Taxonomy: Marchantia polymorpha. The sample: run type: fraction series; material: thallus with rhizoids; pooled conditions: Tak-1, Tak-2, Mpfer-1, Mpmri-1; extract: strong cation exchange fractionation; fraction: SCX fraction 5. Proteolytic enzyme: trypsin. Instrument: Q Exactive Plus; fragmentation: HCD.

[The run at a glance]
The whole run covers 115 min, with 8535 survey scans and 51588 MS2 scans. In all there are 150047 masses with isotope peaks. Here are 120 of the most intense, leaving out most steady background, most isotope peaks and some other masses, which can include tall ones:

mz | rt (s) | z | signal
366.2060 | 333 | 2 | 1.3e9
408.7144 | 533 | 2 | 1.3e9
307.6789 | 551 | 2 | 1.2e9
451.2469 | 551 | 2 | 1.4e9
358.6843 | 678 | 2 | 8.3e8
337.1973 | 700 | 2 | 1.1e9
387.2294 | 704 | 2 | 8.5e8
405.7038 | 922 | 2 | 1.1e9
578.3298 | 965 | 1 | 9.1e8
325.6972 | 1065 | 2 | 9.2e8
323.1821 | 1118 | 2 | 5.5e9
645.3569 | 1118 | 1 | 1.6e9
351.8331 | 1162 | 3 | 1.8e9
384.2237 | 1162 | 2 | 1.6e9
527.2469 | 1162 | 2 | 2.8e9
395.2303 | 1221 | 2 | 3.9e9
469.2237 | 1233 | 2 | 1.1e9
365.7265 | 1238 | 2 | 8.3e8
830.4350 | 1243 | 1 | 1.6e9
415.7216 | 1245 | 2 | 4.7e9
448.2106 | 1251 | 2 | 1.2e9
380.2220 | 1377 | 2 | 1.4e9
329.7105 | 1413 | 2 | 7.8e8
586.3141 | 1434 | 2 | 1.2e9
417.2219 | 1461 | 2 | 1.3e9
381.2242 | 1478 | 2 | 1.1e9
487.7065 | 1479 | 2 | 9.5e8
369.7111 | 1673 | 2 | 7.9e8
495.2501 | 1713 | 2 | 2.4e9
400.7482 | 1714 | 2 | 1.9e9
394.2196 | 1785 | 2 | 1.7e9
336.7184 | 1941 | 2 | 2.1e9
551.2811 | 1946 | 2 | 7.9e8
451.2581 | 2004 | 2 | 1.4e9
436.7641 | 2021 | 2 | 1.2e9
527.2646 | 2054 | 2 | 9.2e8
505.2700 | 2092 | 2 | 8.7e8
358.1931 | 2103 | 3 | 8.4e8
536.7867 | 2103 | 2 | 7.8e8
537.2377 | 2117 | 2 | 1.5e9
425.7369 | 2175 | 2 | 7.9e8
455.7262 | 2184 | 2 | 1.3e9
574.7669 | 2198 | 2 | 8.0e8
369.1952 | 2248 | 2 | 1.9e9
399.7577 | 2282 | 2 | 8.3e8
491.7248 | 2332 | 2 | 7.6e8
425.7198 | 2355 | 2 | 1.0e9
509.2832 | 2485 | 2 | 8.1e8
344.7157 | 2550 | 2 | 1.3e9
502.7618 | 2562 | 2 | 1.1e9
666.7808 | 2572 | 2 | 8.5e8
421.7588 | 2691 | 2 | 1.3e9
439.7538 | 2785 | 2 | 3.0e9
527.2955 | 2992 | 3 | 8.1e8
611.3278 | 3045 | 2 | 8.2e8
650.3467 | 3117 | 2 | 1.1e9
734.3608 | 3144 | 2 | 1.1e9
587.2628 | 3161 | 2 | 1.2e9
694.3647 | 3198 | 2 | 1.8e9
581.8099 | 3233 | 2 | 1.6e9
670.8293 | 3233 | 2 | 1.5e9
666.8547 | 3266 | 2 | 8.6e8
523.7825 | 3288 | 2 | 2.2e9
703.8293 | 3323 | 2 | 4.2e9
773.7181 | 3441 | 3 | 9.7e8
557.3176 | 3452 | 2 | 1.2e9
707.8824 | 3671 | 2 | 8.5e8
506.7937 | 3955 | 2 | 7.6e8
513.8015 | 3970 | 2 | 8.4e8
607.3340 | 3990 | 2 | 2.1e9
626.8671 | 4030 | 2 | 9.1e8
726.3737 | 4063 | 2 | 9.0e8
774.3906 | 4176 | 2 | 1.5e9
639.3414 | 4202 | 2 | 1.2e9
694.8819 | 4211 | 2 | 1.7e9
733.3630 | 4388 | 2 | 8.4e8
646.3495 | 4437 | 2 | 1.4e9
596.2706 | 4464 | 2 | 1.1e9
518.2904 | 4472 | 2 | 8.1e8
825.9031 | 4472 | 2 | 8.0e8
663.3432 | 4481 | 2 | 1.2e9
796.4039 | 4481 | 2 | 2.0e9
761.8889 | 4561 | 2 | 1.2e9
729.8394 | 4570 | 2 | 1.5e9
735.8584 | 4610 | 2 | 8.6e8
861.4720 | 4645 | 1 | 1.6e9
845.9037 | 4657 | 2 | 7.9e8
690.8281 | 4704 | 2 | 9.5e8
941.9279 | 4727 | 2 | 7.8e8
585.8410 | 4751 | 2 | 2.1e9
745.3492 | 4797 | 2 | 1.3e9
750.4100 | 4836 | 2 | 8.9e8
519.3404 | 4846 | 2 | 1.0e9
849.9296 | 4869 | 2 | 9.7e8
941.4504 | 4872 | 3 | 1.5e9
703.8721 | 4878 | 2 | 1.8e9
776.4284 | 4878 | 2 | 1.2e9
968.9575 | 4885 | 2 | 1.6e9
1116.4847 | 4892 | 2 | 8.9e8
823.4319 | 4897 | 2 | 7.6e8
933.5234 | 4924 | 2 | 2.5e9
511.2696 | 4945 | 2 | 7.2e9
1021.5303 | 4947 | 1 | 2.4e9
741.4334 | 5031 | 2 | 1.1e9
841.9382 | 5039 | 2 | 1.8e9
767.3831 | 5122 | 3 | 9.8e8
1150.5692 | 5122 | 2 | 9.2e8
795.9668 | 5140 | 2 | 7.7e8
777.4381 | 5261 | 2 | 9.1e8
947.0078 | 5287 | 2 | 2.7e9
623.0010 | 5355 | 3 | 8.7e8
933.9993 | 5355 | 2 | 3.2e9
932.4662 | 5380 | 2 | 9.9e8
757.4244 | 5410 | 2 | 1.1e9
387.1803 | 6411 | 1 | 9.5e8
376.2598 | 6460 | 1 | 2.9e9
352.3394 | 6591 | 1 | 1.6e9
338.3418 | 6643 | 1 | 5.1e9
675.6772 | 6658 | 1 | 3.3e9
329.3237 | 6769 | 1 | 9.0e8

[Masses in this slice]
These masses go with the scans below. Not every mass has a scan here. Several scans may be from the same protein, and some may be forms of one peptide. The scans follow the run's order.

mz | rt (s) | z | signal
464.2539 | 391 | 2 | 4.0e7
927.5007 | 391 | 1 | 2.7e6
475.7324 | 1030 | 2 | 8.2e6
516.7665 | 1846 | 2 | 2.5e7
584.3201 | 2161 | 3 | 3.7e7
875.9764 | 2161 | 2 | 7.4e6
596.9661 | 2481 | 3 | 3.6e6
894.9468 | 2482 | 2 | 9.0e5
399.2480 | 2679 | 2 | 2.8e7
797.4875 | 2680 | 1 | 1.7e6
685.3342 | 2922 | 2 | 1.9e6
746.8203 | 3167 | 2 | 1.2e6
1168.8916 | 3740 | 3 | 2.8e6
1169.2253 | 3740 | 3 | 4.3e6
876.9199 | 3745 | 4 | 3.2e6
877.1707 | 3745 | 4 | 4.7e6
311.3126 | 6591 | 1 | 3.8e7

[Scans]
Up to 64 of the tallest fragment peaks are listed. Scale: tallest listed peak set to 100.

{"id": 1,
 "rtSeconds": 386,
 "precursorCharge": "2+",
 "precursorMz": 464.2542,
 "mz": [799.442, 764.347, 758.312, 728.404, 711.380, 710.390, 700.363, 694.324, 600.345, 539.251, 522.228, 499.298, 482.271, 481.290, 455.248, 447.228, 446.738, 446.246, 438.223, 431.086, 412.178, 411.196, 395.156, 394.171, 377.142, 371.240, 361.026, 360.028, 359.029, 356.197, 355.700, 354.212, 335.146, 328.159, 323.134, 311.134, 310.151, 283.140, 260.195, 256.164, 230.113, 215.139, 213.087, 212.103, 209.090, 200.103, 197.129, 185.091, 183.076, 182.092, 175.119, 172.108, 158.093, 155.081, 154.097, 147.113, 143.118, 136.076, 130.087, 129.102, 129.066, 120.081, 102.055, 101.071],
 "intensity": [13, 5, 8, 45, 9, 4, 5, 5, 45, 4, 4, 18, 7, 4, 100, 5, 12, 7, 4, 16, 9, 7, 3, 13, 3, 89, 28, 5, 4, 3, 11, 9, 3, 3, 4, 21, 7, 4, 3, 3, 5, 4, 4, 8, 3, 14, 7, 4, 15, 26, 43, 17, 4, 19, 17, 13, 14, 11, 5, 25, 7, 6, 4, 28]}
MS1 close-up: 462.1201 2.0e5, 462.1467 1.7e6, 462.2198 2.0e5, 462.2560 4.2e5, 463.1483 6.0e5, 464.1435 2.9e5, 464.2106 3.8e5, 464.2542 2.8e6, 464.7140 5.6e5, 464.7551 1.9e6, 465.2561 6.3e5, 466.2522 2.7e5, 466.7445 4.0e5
Top hit: QAQTQPVR
Certainty: confident, 99%
Not ruled out: -
From: GRAM domain-containing protein (AXG93_392s1190, A0A176WSL9)
Assignments:
| m/z | ion |
|---|---|
| 455.248 | parent-H2O++ |
| 371.240 | y3 |
| 600.345 | y5 |
| 728.404 | y6 |
| 175.119 | y1 |
| 101.071 | a1 |
| 182.092 | b2-H2O |
| 311.134 | b3-NH3 |
| 499.298 | y4 |
| 172.108 | a2 |
| 183.076 | b2-NH3 |
| 200.103 | b2 |
| 799.442 | y7 |
| 355.700 | y6-H2O++ |
| 354.212 | y3-NH3 |
| 711.380 | y6-NH3 |
| 412.178 | b4-NH3 |
| 212.103 | internal QT-H2O |
| 197.129 | internal PV |
| 310.151 | b3-H2O |
| 482.271 | y4-NH3 |
| 411.196 | b4-H2O |
| 230.113 | internal QT |
| 710.390 | y6-H2O |
| 539.251 | b5-H2O |
| 158.093 | y1-NH3 |
| 481.290 | y4-H2O |
| 328.159 | b3 |

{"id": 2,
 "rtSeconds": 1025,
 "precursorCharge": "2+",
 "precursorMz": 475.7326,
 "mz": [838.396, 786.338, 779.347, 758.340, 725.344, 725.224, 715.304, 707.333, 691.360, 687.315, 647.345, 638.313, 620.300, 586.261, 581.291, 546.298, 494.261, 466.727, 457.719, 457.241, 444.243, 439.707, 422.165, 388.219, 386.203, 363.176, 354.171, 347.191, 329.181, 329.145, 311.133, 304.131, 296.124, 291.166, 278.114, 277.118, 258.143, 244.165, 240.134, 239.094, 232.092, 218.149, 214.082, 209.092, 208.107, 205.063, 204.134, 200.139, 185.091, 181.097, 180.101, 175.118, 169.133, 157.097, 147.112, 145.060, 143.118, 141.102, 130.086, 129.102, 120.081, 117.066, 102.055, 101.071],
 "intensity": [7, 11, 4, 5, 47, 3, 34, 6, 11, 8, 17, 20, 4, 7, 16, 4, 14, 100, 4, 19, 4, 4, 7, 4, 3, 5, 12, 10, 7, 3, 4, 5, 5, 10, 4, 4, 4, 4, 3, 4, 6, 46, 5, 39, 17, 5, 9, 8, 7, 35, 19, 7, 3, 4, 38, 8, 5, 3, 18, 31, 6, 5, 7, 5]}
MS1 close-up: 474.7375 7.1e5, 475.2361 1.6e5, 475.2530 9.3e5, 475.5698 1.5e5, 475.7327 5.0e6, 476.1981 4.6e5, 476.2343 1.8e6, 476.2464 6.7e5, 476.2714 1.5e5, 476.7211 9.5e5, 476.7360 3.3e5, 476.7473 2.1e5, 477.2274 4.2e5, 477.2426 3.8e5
Top hit: QPSGSFEAK
Certainty: confident, 99%
Not ruled out: -
From: GRAM domain-containing protein (AXG93_392s1190, A0A176WSL9)
Assignments:
| m/z | ion |
|---|---|
| 466.727 | parent-H2O++ |
| 725.344 | y7 |
| 218.149 | y2 |
| 209.092 | b2-NH3 |
| 147.112 | y1 |
| 715.304 | b7-H2O |
| 129.102 | y1-H2O |
| 638.313 | y6 |
| 130.086 | y1-NH3 |
| 208.107 | b2-H2O |
| 581.291 | y5 |
| 494.261 | y4 |
| 354.171 | y7-H2O++ |
| 786.338 | b8-H2O |
| 347.191 | y3 |
| 145.060 | internal SG |
| 200.139 | y2-H2O |
| 185.091 | internal PS |
| 329.181 | y3-H2O |
| 586.261 | b6-H2O |
| 102.055 | imm E |
| 707.333 | y7-H2O |
| 120.081 | imm F |
| 232.092 | internal SGS |
| 214.082 | internal SGS-H2O |
| 117.066 | internal SG-CO |
| 296.124 | b3-NH3 |
| 101.071 | a1 |
| 363.176 | y7++ |
| 157.097 | internal PS-CO |
| 277.118 | internal FE |
| 620.300 | y6-H2O |
| 329.145 | internal PSGS |

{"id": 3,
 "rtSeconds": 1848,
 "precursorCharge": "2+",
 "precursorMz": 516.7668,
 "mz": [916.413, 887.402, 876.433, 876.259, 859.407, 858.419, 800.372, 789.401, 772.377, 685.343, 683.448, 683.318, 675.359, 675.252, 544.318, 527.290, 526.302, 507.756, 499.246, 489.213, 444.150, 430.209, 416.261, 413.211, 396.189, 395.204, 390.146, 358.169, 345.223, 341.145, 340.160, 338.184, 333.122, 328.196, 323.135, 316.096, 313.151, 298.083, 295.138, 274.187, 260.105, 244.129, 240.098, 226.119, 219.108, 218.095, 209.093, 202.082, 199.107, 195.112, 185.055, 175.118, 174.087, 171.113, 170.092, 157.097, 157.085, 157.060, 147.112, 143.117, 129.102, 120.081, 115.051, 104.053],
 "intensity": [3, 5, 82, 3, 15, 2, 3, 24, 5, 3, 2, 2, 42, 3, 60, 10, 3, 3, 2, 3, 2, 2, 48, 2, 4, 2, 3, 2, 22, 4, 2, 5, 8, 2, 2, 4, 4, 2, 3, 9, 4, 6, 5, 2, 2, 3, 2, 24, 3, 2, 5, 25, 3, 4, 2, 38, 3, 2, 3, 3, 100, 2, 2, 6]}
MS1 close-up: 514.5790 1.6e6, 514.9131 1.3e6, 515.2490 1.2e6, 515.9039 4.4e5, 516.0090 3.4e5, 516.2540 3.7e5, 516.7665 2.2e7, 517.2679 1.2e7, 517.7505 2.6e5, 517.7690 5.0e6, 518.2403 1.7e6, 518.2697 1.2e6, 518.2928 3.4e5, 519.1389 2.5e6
Top hit: GVSNMQAAVR
Certainty: confident, 99%
Not ruled out: -
From: GRAM domain-containing protein (AXG93_392s1190, A0A176WSL9)
Assignments:
| m/z | ion |
|---|---|
| 129.102 | a2 |
| 876.433 | y8 |
| 544.318 | y5 |
| 416.261 | y4 |
| 675.359 | y6 |
| 157.097 | b2 |
| 175.118 | y1 |
| 789.401 | y7 |
| 202.082 | internal SN |
| 345.223 | y3 |
| 859.407 | y8-NH3 |
| 527.290 | y5-NH3 |
| 274.187 | y2 |
| 333.122 | internal SNM |
| 244.129 | b3 |
| 104.053 | imm M |
| 338.184 | y6++ |
| 772.377 | y7-NH3 |
| 260.105 | internal MQ |
| 171.113 | internal AV |
| 341.145 | b4-NH3 |
| 507.756 | parent-H2O++ |
| 174.087 | internal SN-CO |
| 143.117 | internal AV-CO |
| 489.213 | b5 |
| 395.204 | y7++ |
| 328.196 | y3-NH3 |
| 858.419 | b9 |
| 226.119 | b3-H2O |
| 358.169 | b4 |
| 430.209 | y8-NH3++ |
| 340.160 | b4-H2O |

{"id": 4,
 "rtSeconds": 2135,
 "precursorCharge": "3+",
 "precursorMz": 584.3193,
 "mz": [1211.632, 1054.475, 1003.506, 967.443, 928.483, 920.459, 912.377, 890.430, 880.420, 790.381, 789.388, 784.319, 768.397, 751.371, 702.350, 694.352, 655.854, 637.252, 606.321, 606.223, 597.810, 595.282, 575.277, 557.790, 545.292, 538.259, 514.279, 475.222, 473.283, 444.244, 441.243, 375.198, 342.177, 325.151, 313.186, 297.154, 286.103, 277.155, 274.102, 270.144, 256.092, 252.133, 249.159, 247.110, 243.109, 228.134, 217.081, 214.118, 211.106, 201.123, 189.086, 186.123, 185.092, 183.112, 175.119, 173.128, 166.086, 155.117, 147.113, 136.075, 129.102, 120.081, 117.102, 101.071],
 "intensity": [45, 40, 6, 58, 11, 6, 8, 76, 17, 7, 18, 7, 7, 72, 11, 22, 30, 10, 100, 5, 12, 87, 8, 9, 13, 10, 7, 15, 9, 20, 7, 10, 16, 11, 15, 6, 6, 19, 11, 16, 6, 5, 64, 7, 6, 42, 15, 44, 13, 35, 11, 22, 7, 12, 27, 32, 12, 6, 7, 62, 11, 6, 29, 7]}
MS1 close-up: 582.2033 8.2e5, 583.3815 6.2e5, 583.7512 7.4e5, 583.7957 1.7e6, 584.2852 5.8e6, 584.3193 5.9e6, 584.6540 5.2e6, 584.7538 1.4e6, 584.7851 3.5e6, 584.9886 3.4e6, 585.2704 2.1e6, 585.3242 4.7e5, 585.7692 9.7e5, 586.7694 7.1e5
Top hit: VQNVVPSVNQNKPAEK
Certainty: confident, 99%
Not ruled out: -
From: GRAM domain-containing protein (AXG93_392s1190, A0A176WSL9)
Assignments:
| m/z | ion |
|---|---|
| 606.321 | y11++ |
| 1211.632 | y11 |
| 228.134 | b2 |
| 655.854 | y12++ |
| 444.244 | y4 |
| 342.177 | b3 |
| 313.186 | internal NVV |
| 211.106 | b2-NH3 |
| 597.810 | y11-NH3++ |
| 129.102 | y1-H2O |
| 325.151 | b3-NH3 |
| 928.483 | y8 |
| 557.790 | y10++ |
| 147.113 | y1 |
| 514.279 | y9++ |
| 101.071 | imm Q |
| 441.243 | b4 |

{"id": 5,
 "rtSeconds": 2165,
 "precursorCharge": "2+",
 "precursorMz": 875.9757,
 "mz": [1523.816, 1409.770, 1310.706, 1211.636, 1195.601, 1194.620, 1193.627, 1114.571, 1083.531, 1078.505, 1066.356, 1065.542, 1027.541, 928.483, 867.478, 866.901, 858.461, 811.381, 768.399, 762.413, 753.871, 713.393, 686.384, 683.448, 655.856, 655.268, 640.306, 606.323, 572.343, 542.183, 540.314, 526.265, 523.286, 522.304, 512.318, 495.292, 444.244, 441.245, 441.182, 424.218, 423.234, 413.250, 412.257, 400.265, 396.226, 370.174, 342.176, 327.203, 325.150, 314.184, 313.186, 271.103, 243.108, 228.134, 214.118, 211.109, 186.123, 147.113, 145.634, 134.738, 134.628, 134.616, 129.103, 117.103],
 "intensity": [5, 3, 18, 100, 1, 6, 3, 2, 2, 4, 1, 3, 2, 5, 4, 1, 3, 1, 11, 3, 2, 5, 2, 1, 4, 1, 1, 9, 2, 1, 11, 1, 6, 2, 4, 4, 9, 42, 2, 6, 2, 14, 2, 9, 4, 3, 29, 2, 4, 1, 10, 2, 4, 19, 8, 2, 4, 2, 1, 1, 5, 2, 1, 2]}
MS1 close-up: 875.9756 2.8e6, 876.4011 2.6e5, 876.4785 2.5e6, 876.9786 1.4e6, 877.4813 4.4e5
The same neutral mass as scan 4, in a different charge state. The peaks in common include scan 4's b3, b4, y1, y4, y8, y11, y11++ and y12++.
Top hit: VQNVVPSVNQNKPAEK
Certainty: confident, 99%
Not ruled out: -
From: GRAM domain-containing protein (AXG93_392s1190, A0A176WSL9)
Assignments:
| m/z | ion |
|---|---|
| 1211.636 | y11 |
| 441.245 | b4 |
| 342.176 | b3 |
| 228.134 | b2 |
| 1310.706 | y12 |
| 413.250 | a4 |
| 540.314 | b5 |
| 313.186 | internal NVV |
| 444.244 | y4 |
| 606.323 | y11++ |
| 214.118 | internal NV |
| 424.218 | b4-NH3 |
| 523.286 | b5-NH3 |
| 1194.620 | y11-NH3 |
| 1523.816 | y14 |
| 928.483 | y8 |
| 512.318 | a5 |
| 325.150 | b3-NH3 |
| 186.123 | internal NV-CO |
| 243.108 | internal QN |
| 655.856 | y12++ |
| 762.413 | y14++ |
| 1409.770 | y13 |
| 1193.627 | y11-H2O |
| 211.109 | b2-NH3 |
| 686.384 | y6 |
| 147.113 | y1 |
| 572.343 | y5 |
| 522.304 | b5-H2O |
| 423.234 | b4-H2O |
| 314.184 | a3 |
| 526.265 | internal PSVNQ |
| 640.306 | internal PSVNQN |
| 129.103 | y1-H2O |

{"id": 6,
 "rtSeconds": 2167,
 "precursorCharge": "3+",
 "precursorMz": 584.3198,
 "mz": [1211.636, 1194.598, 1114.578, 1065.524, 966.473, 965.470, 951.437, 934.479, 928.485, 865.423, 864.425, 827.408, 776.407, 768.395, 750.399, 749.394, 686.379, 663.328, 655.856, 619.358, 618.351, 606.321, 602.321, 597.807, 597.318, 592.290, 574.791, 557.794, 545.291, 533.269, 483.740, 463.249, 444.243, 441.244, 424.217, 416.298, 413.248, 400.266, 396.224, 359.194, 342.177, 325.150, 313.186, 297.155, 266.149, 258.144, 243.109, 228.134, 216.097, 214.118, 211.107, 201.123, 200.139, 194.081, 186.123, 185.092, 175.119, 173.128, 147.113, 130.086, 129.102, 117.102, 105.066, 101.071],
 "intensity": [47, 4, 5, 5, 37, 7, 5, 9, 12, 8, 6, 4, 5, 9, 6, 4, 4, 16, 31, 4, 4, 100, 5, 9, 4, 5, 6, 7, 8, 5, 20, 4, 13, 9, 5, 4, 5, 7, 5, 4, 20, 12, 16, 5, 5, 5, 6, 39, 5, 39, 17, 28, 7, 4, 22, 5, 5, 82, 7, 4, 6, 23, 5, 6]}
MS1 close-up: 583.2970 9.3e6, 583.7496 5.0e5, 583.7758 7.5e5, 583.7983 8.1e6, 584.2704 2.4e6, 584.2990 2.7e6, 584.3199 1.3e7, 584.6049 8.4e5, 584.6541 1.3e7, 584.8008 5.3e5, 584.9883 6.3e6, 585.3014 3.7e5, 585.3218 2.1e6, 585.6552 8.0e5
The same neutral mass as scan 5, at another charge and at about the same time. The peaks in common include that scan's b4, y1, y4, y6, y8, y11, y11++ and y12++.
Top hit: VQNVVPSVNQNKPAEK
Certainty: confident, 99%
Not ruled out: -
From: GRAM domain-containing protein (AXG93_392s1190, A0A176WSL9)
Assignments:
| m/z | ion |
|---|---|
| 606.321 | y11++ |
| 1211.636 | y11 |
| 228.134 | b2 |
| 214.118 | internal NV |
| 655.856 | y12++ |
| 186.123 | internal NV-CO |
| 342.177 | b3 |
| 211.107 | b2-NH3 |
| 313.186 | internal NVV |
| 444.243 | y4 |
| 325.150 | b3-NH3 |
| 928.485 | y8 |
| 597.807 | y11-NH3++ |
| 441.244 | b4 |
| 557.794 | y10++ |
| 200.139 | a2 |
| 147.113 | y1 |
| 243.109 | internal QN |
| 129.102 | y1-H2O |
| 101.071 | imm Q |
| 185.092 | internal PS |
| 1114.578 | y10 |
| 258.144 | y2-H2O |
| 424.217 | b4-NH3 |
| 413.248 | a4 |
| 619.358 | b6-H2O |
| 130.086 | y1-NH3 |
| 686.379 | y6 |
| 597.318 | y11-H2O++ |

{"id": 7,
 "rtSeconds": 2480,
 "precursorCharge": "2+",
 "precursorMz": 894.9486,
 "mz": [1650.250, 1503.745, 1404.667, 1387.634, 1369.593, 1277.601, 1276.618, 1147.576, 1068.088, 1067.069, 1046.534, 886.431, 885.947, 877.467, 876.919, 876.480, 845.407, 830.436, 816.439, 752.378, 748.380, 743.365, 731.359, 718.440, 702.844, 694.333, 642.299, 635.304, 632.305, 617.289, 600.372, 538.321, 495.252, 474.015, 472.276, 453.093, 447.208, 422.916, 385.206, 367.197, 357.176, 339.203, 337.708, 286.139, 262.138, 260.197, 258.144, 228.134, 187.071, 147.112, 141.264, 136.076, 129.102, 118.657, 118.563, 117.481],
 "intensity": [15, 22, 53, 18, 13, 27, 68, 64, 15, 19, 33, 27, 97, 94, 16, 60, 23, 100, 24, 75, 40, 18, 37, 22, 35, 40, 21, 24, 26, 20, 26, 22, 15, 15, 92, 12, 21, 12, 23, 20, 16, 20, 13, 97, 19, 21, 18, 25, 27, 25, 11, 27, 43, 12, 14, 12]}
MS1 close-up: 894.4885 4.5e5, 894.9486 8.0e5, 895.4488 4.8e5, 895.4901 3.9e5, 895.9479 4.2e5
Top hit: EGVVQETTESEKPLDK
Certainty: confident, 99%
Not ruled out: -
From: Protein kinase domain-containing protein (AXG93_763s1420, A0A176WPR4)
Assignments:
| m/z | ion |
|---|---|
| 885.947 | parent-H2O++ |
| 286.139 | b3 |
| 472.276 | y4 |
| 752.378 | y13++ |
| 1276.618 | y11 |
| 1147.576 | y10 |
| 1404.667 | y12 |
| 129.102 | y1-H2O |
| 694.333 | y12-NH3++ |
| 702.844 | y12++ |
| 1046.534 | y9 |
| 187.071 | b2 |
| 886.431 | parent-NH3++ |
| 600.372 | y5 |
| 147.112 | y1 |
| 228.134 | internal VQ |
| 816.439 | y7 |
| 385.206 | b4 |
| 1503.745 | y13 |
| 642.299 | b6 |
| 367.197 | b4-H2O |
| 262.138 | y2 |
| 1387.634 | y12-NH3 |
| 743.365 | b7 |
| 258.144 | a3 |
| 357.176 | internal VQE |
| 495.252 | b5-H2O |

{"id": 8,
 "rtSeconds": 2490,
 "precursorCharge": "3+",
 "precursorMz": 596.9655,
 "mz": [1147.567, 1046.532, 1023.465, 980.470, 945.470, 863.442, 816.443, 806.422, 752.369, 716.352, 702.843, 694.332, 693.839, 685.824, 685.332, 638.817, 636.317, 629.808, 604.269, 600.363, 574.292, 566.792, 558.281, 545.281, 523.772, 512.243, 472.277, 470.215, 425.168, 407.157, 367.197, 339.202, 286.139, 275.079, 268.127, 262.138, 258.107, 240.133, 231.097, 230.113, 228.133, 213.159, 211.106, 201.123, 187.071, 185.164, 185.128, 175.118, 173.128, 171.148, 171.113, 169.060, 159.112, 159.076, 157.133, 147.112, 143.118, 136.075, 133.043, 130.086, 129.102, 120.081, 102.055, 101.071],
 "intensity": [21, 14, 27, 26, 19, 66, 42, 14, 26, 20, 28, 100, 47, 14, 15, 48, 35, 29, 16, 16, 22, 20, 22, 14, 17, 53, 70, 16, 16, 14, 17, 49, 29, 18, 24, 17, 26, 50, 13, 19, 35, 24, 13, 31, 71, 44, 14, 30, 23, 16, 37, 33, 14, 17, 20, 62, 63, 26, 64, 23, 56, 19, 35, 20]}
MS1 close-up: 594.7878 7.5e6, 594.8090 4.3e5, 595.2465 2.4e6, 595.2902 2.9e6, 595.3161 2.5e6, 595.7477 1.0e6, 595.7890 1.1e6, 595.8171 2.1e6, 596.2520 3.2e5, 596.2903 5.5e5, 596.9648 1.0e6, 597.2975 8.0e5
The same neutral mass as scan 7, at another charge and at about the same time. Recurring here: scan 7's y2, y4, y5, y7, y9, y10, y12++ and y13++.
Top hit: EGVVQETTESEKPLDK
Certainty: confident, 99%
Not ruled out: -
From: Protein kinase domain-containing protein (AXG93_763s1420, A0A176WPR4)
Assignments:
| m/z | ion |
|---|---|
| 694.332 | y12-NH3++ |
| 187.071 | b2 |
| 472.277 | y4 |
| 147.112 | y1 |
| 129.102 | y1-H2O |
| 638.817 | y11++ |
| 693.839 | y12-H2O++ |
| 816.443 | y7 |
| 228.133 | internal VQ |
| 102.055 | a1 |
| 169.060 | b2-H2O |
| 286.139 | b3 |
| 629.808 | y11-H2O++ |
| 702.843 | y12++ |
| 258.107 | internal QE |
| 752.369 | y13++ |
| 268.127 | b3-H2O |
| 130.086 | y1-NH3 |
| 574.292 | y10++ |
| 1147.567 | y10 |
| 101.071 | imm Q |
| 945.470 | y8 |
| 230.113 | internal QE-CO |
| 523.772 | y9++ |
| 262.138 | y2 |
| 159.076 | a2 |
| 367.197 | b4-H2O |
| 600.363 | y5 |
| 1046.532 | y9 |
| 231.097 | internal ET |

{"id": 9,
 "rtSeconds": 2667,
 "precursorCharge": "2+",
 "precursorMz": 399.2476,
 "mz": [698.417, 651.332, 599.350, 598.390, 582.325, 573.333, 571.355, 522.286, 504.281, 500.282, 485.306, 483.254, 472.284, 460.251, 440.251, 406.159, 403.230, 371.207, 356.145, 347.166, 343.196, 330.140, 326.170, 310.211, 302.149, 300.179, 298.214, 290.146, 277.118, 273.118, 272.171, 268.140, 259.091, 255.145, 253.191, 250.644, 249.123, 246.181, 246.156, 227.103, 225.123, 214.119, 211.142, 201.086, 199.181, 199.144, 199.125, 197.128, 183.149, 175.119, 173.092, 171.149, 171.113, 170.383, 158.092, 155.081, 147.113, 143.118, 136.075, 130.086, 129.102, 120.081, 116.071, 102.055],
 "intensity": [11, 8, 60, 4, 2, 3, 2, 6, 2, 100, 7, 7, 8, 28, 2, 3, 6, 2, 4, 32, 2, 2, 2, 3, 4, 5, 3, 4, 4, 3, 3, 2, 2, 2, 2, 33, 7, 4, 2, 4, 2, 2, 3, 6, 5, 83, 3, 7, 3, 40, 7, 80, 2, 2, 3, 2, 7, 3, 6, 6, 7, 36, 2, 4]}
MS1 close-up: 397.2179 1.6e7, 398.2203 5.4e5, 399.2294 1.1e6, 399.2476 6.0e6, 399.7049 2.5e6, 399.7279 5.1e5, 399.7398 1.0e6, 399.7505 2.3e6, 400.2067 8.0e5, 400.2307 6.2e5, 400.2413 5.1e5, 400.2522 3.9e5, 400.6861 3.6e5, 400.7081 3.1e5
Top hit: VVVPLDR
Certainty: confident, 99%
Not ruled out: -
From: GRAM domain-containing protein (AXG93_392s1190, A0A176WSL9)
Assignments:
| m/z | ion |
|---|---|
| 500.282 | y4 |
| 199.144 | b2 |
| 171.149 | a2 |
| 599.350 | y5 |
| 175.119 | y1 |
| 250.644 | y4++ |
| 698.417 | y6 |
| 483.254 | y4-NH3 |
| 197.128 | internal VP |
| 403.230 | y3 |
| 300.179 | y5++ |
| 290.146 | y2 |
| 310.211 | internal VPL |
| 183.149 | internal PL-CO |
| 211.142 | internal PL |
| 298.214 | b3 |
| 158.092 | y1-NH3 |
| 273.118 | y2-NH3 |
| 326.170 | internal PLD |
| 582.325 | y5-NH3 |

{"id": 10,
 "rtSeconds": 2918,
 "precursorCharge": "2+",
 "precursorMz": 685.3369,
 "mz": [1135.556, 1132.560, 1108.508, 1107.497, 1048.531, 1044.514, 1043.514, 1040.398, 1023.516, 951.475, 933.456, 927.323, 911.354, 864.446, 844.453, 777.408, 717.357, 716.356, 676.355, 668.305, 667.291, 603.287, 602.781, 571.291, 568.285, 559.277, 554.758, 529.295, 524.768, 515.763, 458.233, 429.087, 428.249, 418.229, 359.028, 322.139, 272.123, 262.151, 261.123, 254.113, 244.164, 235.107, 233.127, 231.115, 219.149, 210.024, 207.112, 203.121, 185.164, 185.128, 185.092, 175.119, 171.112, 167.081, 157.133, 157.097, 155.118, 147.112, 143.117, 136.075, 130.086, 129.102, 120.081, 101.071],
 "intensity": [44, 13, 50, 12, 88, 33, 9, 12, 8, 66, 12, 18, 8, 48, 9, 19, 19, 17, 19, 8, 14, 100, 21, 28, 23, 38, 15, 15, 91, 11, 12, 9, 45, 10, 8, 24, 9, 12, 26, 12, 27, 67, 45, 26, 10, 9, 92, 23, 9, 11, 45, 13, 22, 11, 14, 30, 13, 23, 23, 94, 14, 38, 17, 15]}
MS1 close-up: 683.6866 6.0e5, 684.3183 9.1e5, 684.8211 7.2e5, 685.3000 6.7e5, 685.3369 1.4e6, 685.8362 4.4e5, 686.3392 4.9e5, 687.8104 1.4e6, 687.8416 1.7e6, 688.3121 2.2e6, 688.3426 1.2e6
Top hit: AYSPSSTFTPSPK
Certainty: confident, 99%
Not ruled out: -
From: Spindle and kinetochore-associated protein 3 (Mp_6g19880, A0AAF6BTZ0)
Assignments:
| m/z | ion |
|---|---|
| 136.075 | imm Y |
| 207.112 | a2 |
| 524.768 | y10++ |
| 1048.531 | y10 |
| 235.107 | b2 |
| 951.475 | y9 |
| 864.446 | y8 |
| 185.092 | internal SP |
| 428.249 | y4 |
| 1135.556 | y11 |
| 129.102 | y1-H2O |
| 559.277 | y11-H2O++ |
| 157.097 | internal SP-CO |
| 244.164 | y2 |
| 322.139 | b3 |
| 147.112 | y1 |
| 568.285 | y11++ |
| 777.408 | y7 |
| 120.081 | imm F |
| 529.295 | y5 |
| 130.086 | y1-NH3 |
| 254.113 | internal SPS-H2O |
| 933.456 | y9-H2O |
| 167.081 | internal SP-H2O |
| 515.763 | y10-H2O++ |
| 272.123 | internal SPS |

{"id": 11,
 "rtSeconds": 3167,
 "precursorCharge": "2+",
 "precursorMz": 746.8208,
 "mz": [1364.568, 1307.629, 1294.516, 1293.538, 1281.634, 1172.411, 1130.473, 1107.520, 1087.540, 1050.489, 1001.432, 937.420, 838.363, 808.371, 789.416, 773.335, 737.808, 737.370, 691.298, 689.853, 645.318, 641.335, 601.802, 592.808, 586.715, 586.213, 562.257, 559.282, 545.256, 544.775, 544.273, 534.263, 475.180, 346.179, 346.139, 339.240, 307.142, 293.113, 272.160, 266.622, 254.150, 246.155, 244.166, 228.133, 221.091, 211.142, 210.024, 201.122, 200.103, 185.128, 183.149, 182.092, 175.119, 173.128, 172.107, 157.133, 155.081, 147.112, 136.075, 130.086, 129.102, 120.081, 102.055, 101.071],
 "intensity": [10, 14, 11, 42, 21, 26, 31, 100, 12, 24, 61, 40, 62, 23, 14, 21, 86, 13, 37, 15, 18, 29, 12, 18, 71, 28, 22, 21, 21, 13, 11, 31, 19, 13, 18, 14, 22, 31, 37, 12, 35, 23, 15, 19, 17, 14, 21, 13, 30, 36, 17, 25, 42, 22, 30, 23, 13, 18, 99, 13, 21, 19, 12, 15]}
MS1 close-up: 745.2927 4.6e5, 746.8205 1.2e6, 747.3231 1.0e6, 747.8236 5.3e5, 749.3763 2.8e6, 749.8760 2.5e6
Top hit: QAYEYFESEGNR
Certainty: confident, 99%
Not ruled out: -
From: Protein kinase domain-containing protein (AXG93_763s1420, A0A176WPR4)
Assignments:
| m/z | ion |
|---|---|
| 136.075 | imm Y |
| 737.808 | parent-H2O++ |
| 838.363 | y7 |
| 1001.432 | y8 |
| 1293.538 | y10 |
| 175.119 | y1 |
| 691.298 | y6 |
| 1130.473 | y9 |
| 172.107 | a2 |
| 200.103 | b2 |
| 182.092 | b2-H2O |
| 562.257 | y5 |
| 475.180 | b4-NH3 |
| 120.081 | imm F |
| 346.139 | b3-NH3 |
| 101.071 | a1 |
| 346.179 | y3 |
| 102.055 | imm E |
| 1364.568 | y11 |

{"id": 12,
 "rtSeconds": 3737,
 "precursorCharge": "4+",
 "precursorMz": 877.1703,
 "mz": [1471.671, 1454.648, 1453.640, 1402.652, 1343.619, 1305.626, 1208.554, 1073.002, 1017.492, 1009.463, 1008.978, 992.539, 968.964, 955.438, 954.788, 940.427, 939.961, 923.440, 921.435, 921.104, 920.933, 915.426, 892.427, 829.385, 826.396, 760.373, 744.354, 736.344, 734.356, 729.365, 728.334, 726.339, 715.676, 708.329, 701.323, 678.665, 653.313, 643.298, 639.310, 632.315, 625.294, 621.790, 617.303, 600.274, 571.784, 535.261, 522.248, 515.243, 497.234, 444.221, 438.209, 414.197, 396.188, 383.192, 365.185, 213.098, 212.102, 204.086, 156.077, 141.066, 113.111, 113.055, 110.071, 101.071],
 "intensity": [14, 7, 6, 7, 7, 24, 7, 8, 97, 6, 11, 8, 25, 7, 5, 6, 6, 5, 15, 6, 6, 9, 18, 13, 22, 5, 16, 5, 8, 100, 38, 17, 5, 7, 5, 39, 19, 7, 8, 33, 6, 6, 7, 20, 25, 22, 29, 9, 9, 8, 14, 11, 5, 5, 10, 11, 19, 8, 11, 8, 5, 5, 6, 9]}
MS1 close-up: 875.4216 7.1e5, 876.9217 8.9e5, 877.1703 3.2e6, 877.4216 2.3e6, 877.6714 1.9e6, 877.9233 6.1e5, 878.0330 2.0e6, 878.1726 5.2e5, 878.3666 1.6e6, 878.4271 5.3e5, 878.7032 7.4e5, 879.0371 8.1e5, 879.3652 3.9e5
Top hit: GTAPSTQTPGGPYQQPPSTPSPGGHQVYPPPPQGH picked at isotope +1
Certainty: confident, 99%
Not ruled out: -
From: GRAM domain-containing protein (AXG93_392s1190, A0A176WSL9)
Assignments:
| m/z | ion |
|---|---|
| 729.365 | y7 |
| 1017.492 | y20++ |
| 678.665 | y20+++ |
| 632.315 | y6 |
| 968.964 | y19++ |
| 826.396 | y16++ |
| 535.261 | y5 |
| 600.274 | internal PGGPYQ |
| 212.102 | b3-H2O |
| 892.427 | y8 |
| 726.339 | b8-H2O |
| 744.354 | b8 |
| 921.435 | y27+++ isotope |
| 1471.671 | b15 |
| 438.209 | y4 |
| 213.098 | y2 |
| 414.197 | b5 |
| 1008.978 | y20-NH3++ |
| 156.077 | y1 |
| 365.185 | y7++ |
| 101.071 | imm Q |
| 497.234 | b6-H2O |
| 515.243 | b6 |
| 734.356 | y14++ |
| 1073.002 | y21-NH3++ |
| 141.066 | b2-H2O |
| 1454.648 | b15-NH3 |
| 955.438 | b11 |
| 643.298 | b7 |
| 1343.619 | b14 |
| 625.294 | b7-H2O |
| 110.071 | imm H |
| 921.104 | y27+++ |
| 383.192 | internal PPST |
| 396.188 | b5-H2O |
| 954.788 | y28+++ |

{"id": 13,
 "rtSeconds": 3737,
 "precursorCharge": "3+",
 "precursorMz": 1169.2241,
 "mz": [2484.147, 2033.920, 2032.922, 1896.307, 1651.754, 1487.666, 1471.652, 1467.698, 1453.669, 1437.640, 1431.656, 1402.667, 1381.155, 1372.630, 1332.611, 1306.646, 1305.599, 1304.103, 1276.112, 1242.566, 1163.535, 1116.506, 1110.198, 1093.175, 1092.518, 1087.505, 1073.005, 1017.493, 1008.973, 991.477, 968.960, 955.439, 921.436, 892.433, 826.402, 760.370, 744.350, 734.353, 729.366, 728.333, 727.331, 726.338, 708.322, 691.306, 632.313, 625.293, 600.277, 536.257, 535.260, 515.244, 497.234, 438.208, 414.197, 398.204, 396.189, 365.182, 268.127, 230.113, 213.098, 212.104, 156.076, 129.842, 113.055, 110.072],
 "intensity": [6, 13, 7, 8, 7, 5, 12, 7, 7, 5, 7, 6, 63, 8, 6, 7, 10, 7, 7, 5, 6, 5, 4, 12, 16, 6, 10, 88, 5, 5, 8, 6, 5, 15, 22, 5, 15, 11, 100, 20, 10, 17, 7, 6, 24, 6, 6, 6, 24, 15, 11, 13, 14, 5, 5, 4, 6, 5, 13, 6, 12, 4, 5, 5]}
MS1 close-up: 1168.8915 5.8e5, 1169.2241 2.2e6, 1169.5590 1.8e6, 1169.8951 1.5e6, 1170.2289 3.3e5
Top hit: GTAPSTQTPGGPYQQPPSTPSPGGHQVYPPPPQGH picked at isotope +1
Certainty: confident, 99%
Not ruled out: -
From: GRAM domain-containing protein (AXG93_392s1190, A0A176WSL9)
Assignments:
| m/z | ion |
|---|---|
| 729.366 | y7 |
| 1017.493 | y20++ |
| 1381.155 | y27++ |
| 535.260 | y5 |
| 632.313 | y6 |
| 826.402 | y16++ |
| 728.333 | b8-NH3 isotope |
| 726.338 | b8-H2O |
| 1092.518 | y32+++ |
| 515.244 | b6 |
| 892.433 | y8 |
| 744.350 | b8 |
| 414.197 | b5 |
| 438.208 | y4 |
| 213.098 | y2 |
| 156.076 | y1 |
| 497.234 | b6-H2O |
| 734.353 | y14++ |
| 727.331 | b8-NH3 |
| 1073.005 | y21-NH3++ |
| 968.960 | y19++ |
| 1372.630 | y27-NH3++ |
| 1304.103 | y25++ |
| 1453.669 | b15-H2O |
| 1467.698 | y14 |
| 600.277 | internal PGGPYQ |
| 625.293 | b7-H2O |
| 212.104 | b3-H2O |
| 955.439 | b11 |
| 1008.973 | y20-NH3++ |
| 110.072 | imm H |
| 396.189 | b5-H2O |
| 230.113 | b3 |
| 365.182 | y7++ |

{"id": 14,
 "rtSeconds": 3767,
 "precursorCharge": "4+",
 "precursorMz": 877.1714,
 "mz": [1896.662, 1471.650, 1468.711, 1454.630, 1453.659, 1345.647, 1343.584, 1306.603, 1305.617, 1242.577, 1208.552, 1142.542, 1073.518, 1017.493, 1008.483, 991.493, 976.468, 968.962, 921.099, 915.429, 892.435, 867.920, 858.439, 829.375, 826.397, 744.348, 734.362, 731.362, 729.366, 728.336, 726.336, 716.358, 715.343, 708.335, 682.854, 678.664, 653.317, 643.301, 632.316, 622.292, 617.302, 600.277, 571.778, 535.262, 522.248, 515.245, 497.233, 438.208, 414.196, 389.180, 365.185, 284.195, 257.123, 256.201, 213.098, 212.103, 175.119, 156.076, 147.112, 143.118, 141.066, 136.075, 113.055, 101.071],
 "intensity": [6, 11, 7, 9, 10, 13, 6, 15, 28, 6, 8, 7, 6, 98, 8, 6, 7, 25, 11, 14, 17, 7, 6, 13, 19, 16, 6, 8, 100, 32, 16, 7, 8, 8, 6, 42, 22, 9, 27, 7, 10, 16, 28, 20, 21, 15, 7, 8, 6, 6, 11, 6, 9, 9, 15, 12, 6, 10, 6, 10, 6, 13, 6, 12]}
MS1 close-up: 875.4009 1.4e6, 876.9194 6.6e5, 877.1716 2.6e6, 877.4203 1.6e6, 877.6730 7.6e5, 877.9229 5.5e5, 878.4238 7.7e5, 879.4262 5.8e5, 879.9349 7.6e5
Top hit: GTAPSTQTPGGPYQQPPSTPSPGGHQVYPPPPQGH picked at isotope +1
Certainty: probable, 90%
Not ruled out: -
From: GRAM domain-containing protein (AXG93_392s1190, A0A176WSL9)
Assignments:
| m/z | ion |
|---|---|
| 729.366 | y7 |
| 1017.493 | y20++ |
| 678.664 | y20+++ |
| 632.316 | y6 |
| 968.962 | y19++ |
| 535.262 | y5 |
| 826.397 | y16++ |
| 892.435 | y8 |
| 600.277 | internal PGGPYQ |
| 744.348 | b8 |
| 726.336 | b8-H2O |
| 213.098 | y2 |
| 515.245 | b6 |
| 136.075 | imm Y |
| 101.071 | imm Q |
| 212.103 | b3-H2O |
| 921.099 | y27+++ |
| 365.185 | y7++ |
| 156.076 | y1 |
| 1453.659 | b15-H2O |
| 257.123 | internal QQ |
| 643.301 | b7 |
| 1454.630 | b15-NH3 |
| 1008.483 | y20-H2O++ |
| 438.208 | y4 |
| 867.920 | y17-H2O++ |
| 716.358 | a8 |
| 497.233 | b6-H2O |
| 414.196 | b5 |
| 991.493 | y9 |
| 734.362 | y14++ |
| 389.180 | internal PYQ |
| 141.066 | b2-H2O |

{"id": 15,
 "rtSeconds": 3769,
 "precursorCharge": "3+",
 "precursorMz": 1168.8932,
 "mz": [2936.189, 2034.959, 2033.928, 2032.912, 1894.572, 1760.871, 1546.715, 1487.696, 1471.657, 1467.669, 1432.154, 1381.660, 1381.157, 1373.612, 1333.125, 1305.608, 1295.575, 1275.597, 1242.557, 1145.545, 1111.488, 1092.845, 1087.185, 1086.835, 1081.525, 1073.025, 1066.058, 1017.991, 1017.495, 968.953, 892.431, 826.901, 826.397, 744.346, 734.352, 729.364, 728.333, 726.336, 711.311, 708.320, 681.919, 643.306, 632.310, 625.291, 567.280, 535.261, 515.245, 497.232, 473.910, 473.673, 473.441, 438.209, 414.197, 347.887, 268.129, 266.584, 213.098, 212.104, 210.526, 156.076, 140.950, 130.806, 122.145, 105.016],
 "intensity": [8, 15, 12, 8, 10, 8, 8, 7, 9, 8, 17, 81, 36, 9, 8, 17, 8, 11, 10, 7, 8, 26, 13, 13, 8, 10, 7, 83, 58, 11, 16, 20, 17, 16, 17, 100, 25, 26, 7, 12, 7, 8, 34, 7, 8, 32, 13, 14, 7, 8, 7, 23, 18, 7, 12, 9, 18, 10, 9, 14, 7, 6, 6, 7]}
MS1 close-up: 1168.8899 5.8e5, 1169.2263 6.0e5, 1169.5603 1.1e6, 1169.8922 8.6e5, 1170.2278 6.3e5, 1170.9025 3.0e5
Top hit: GTAPSTQTPGGPYQQPPSTPSPGGHQVYPPPPQGH
Certainty: confident, 99%
Not ruled out: -
From: GRAM domain-containing protein (AXG93_392s1190, A0A176WSL9)
Assignments:
| m/z | ion |
|---|---|
| 729.364 | y7 |
| 1017.991 | y20++ isotope |
| 1381.660 | y27++ isotope |
| 1017.495 | y20++ |
| 1381.157 | y27++ |
| 632.310 | y6 |
| 535.261 | y5 |
| 726.336 | b8-H2O |
| 438.209 | y4 |
| 826.901 | y16++ isotope |
| 213.098 | y2 |
| 414.197 | b5 |
| 826.397 | y16++ |
| 734.352 | y14++ |
| 892.431 | y8 |
| 744.346 | b8 |
| 156.076 | y1 |
| 497.232 | b6-H2O |
| 515.245 | b6 |
| 968.953 | y19++ |
| 1275.597 | y24++ |
| 1073.025 | y21-NH3++ |
| 212.104 | b3-H2O |
| 1471.657 | b15 |
| 643.306 | b7 |
| 1081.525 | y21++ |
| 1145.545 | y22++ |
| 625.291 | b7-H2O |

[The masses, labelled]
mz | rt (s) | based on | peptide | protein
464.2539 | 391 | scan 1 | QAQTQPVR | GRAM domain-containing protein (A0A176WSL9)
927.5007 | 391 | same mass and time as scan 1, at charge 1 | QAQTQPVR | GRAM domain-containing protein (A0A176WSL9)
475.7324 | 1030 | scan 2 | QPSGSFEAK | GRAM domain-containing protein (A0A176WSL9)
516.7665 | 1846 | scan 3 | GVSNMQAAVR | GRAM domain-containing protein (A0A176WSL9)
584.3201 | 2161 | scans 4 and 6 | VQNVVPSVNQNKPAEK | GRAM domain-containing protein (A0A176WSL9)
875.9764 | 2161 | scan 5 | VQNVVPSVNQNKPAEK | GRAM domain-containing protein (A0A176WSL9)
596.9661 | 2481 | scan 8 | EGVVQETTESEKPLDK | Protein kinase domain-containing protein (A0A176WPR4)
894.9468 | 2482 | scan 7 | EGVVQETTESEKPLDK | Protein kinase domain-containing protein (A0A176WPR4)
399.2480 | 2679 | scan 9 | VVVPLDR | GRAM domain-containing protein (A0A176WSL9)
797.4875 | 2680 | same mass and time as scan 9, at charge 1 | VVVPLDR | GRAM domain-containing protein (A0A176WSL9)
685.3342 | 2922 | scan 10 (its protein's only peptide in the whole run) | AYSPSSTFTPSPK | Spindle and kinetochore-associated protein 3 (A0AAF6BTZ0) (rests on one peptide)
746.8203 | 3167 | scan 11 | QAYEYFESEGNR | Protein kinase domain-containing protein (A0A176WPR4)
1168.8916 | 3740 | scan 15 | GTAPSTQTPGGPYQQPPSTPSPGGHQVYPPPPQGH | GRAM domain-containing protein (A0A176WSL9)
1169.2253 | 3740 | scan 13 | GTAPSTQTPGGPYQQPPSTPSPGGHQVYPPPPQGH picked at isotope +1 | GRAM domain-containing protein (A0A176WSL9)
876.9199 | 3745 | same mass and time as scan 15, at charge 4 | GTAPSTQTPGGPYQQPPSTPSPGGHQVYPPPPQGH | GRAM domain-containing protein (A0A176WSL9)
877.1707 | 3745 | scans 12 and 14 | GTAPSTQTPGGPYQQPPSTPSPGGHQVYPPPPQGH picked at isotope +1 | GRAM domain-containing protein (A0A176WSL9)
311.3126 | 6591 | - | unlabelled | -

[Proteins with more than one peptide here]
- Scans 1, 2, 3, 4, 5, 6, 9, 12, 13, 14 and 15: 6 peptides of GRAM domain-containing protein (AXG93_392s1190, A0A176WSL9). These scans cover residues 79-95, 240-262, 285-294 and 297-331 of its 331 residues.
- Scans 7, 8 and 11: 2 peptides of Protein kinase domain-containing protein (AXG93_763s1420, A0A176WPR4). These scans cover residues 97-112 and 511-522 of its 634 residues.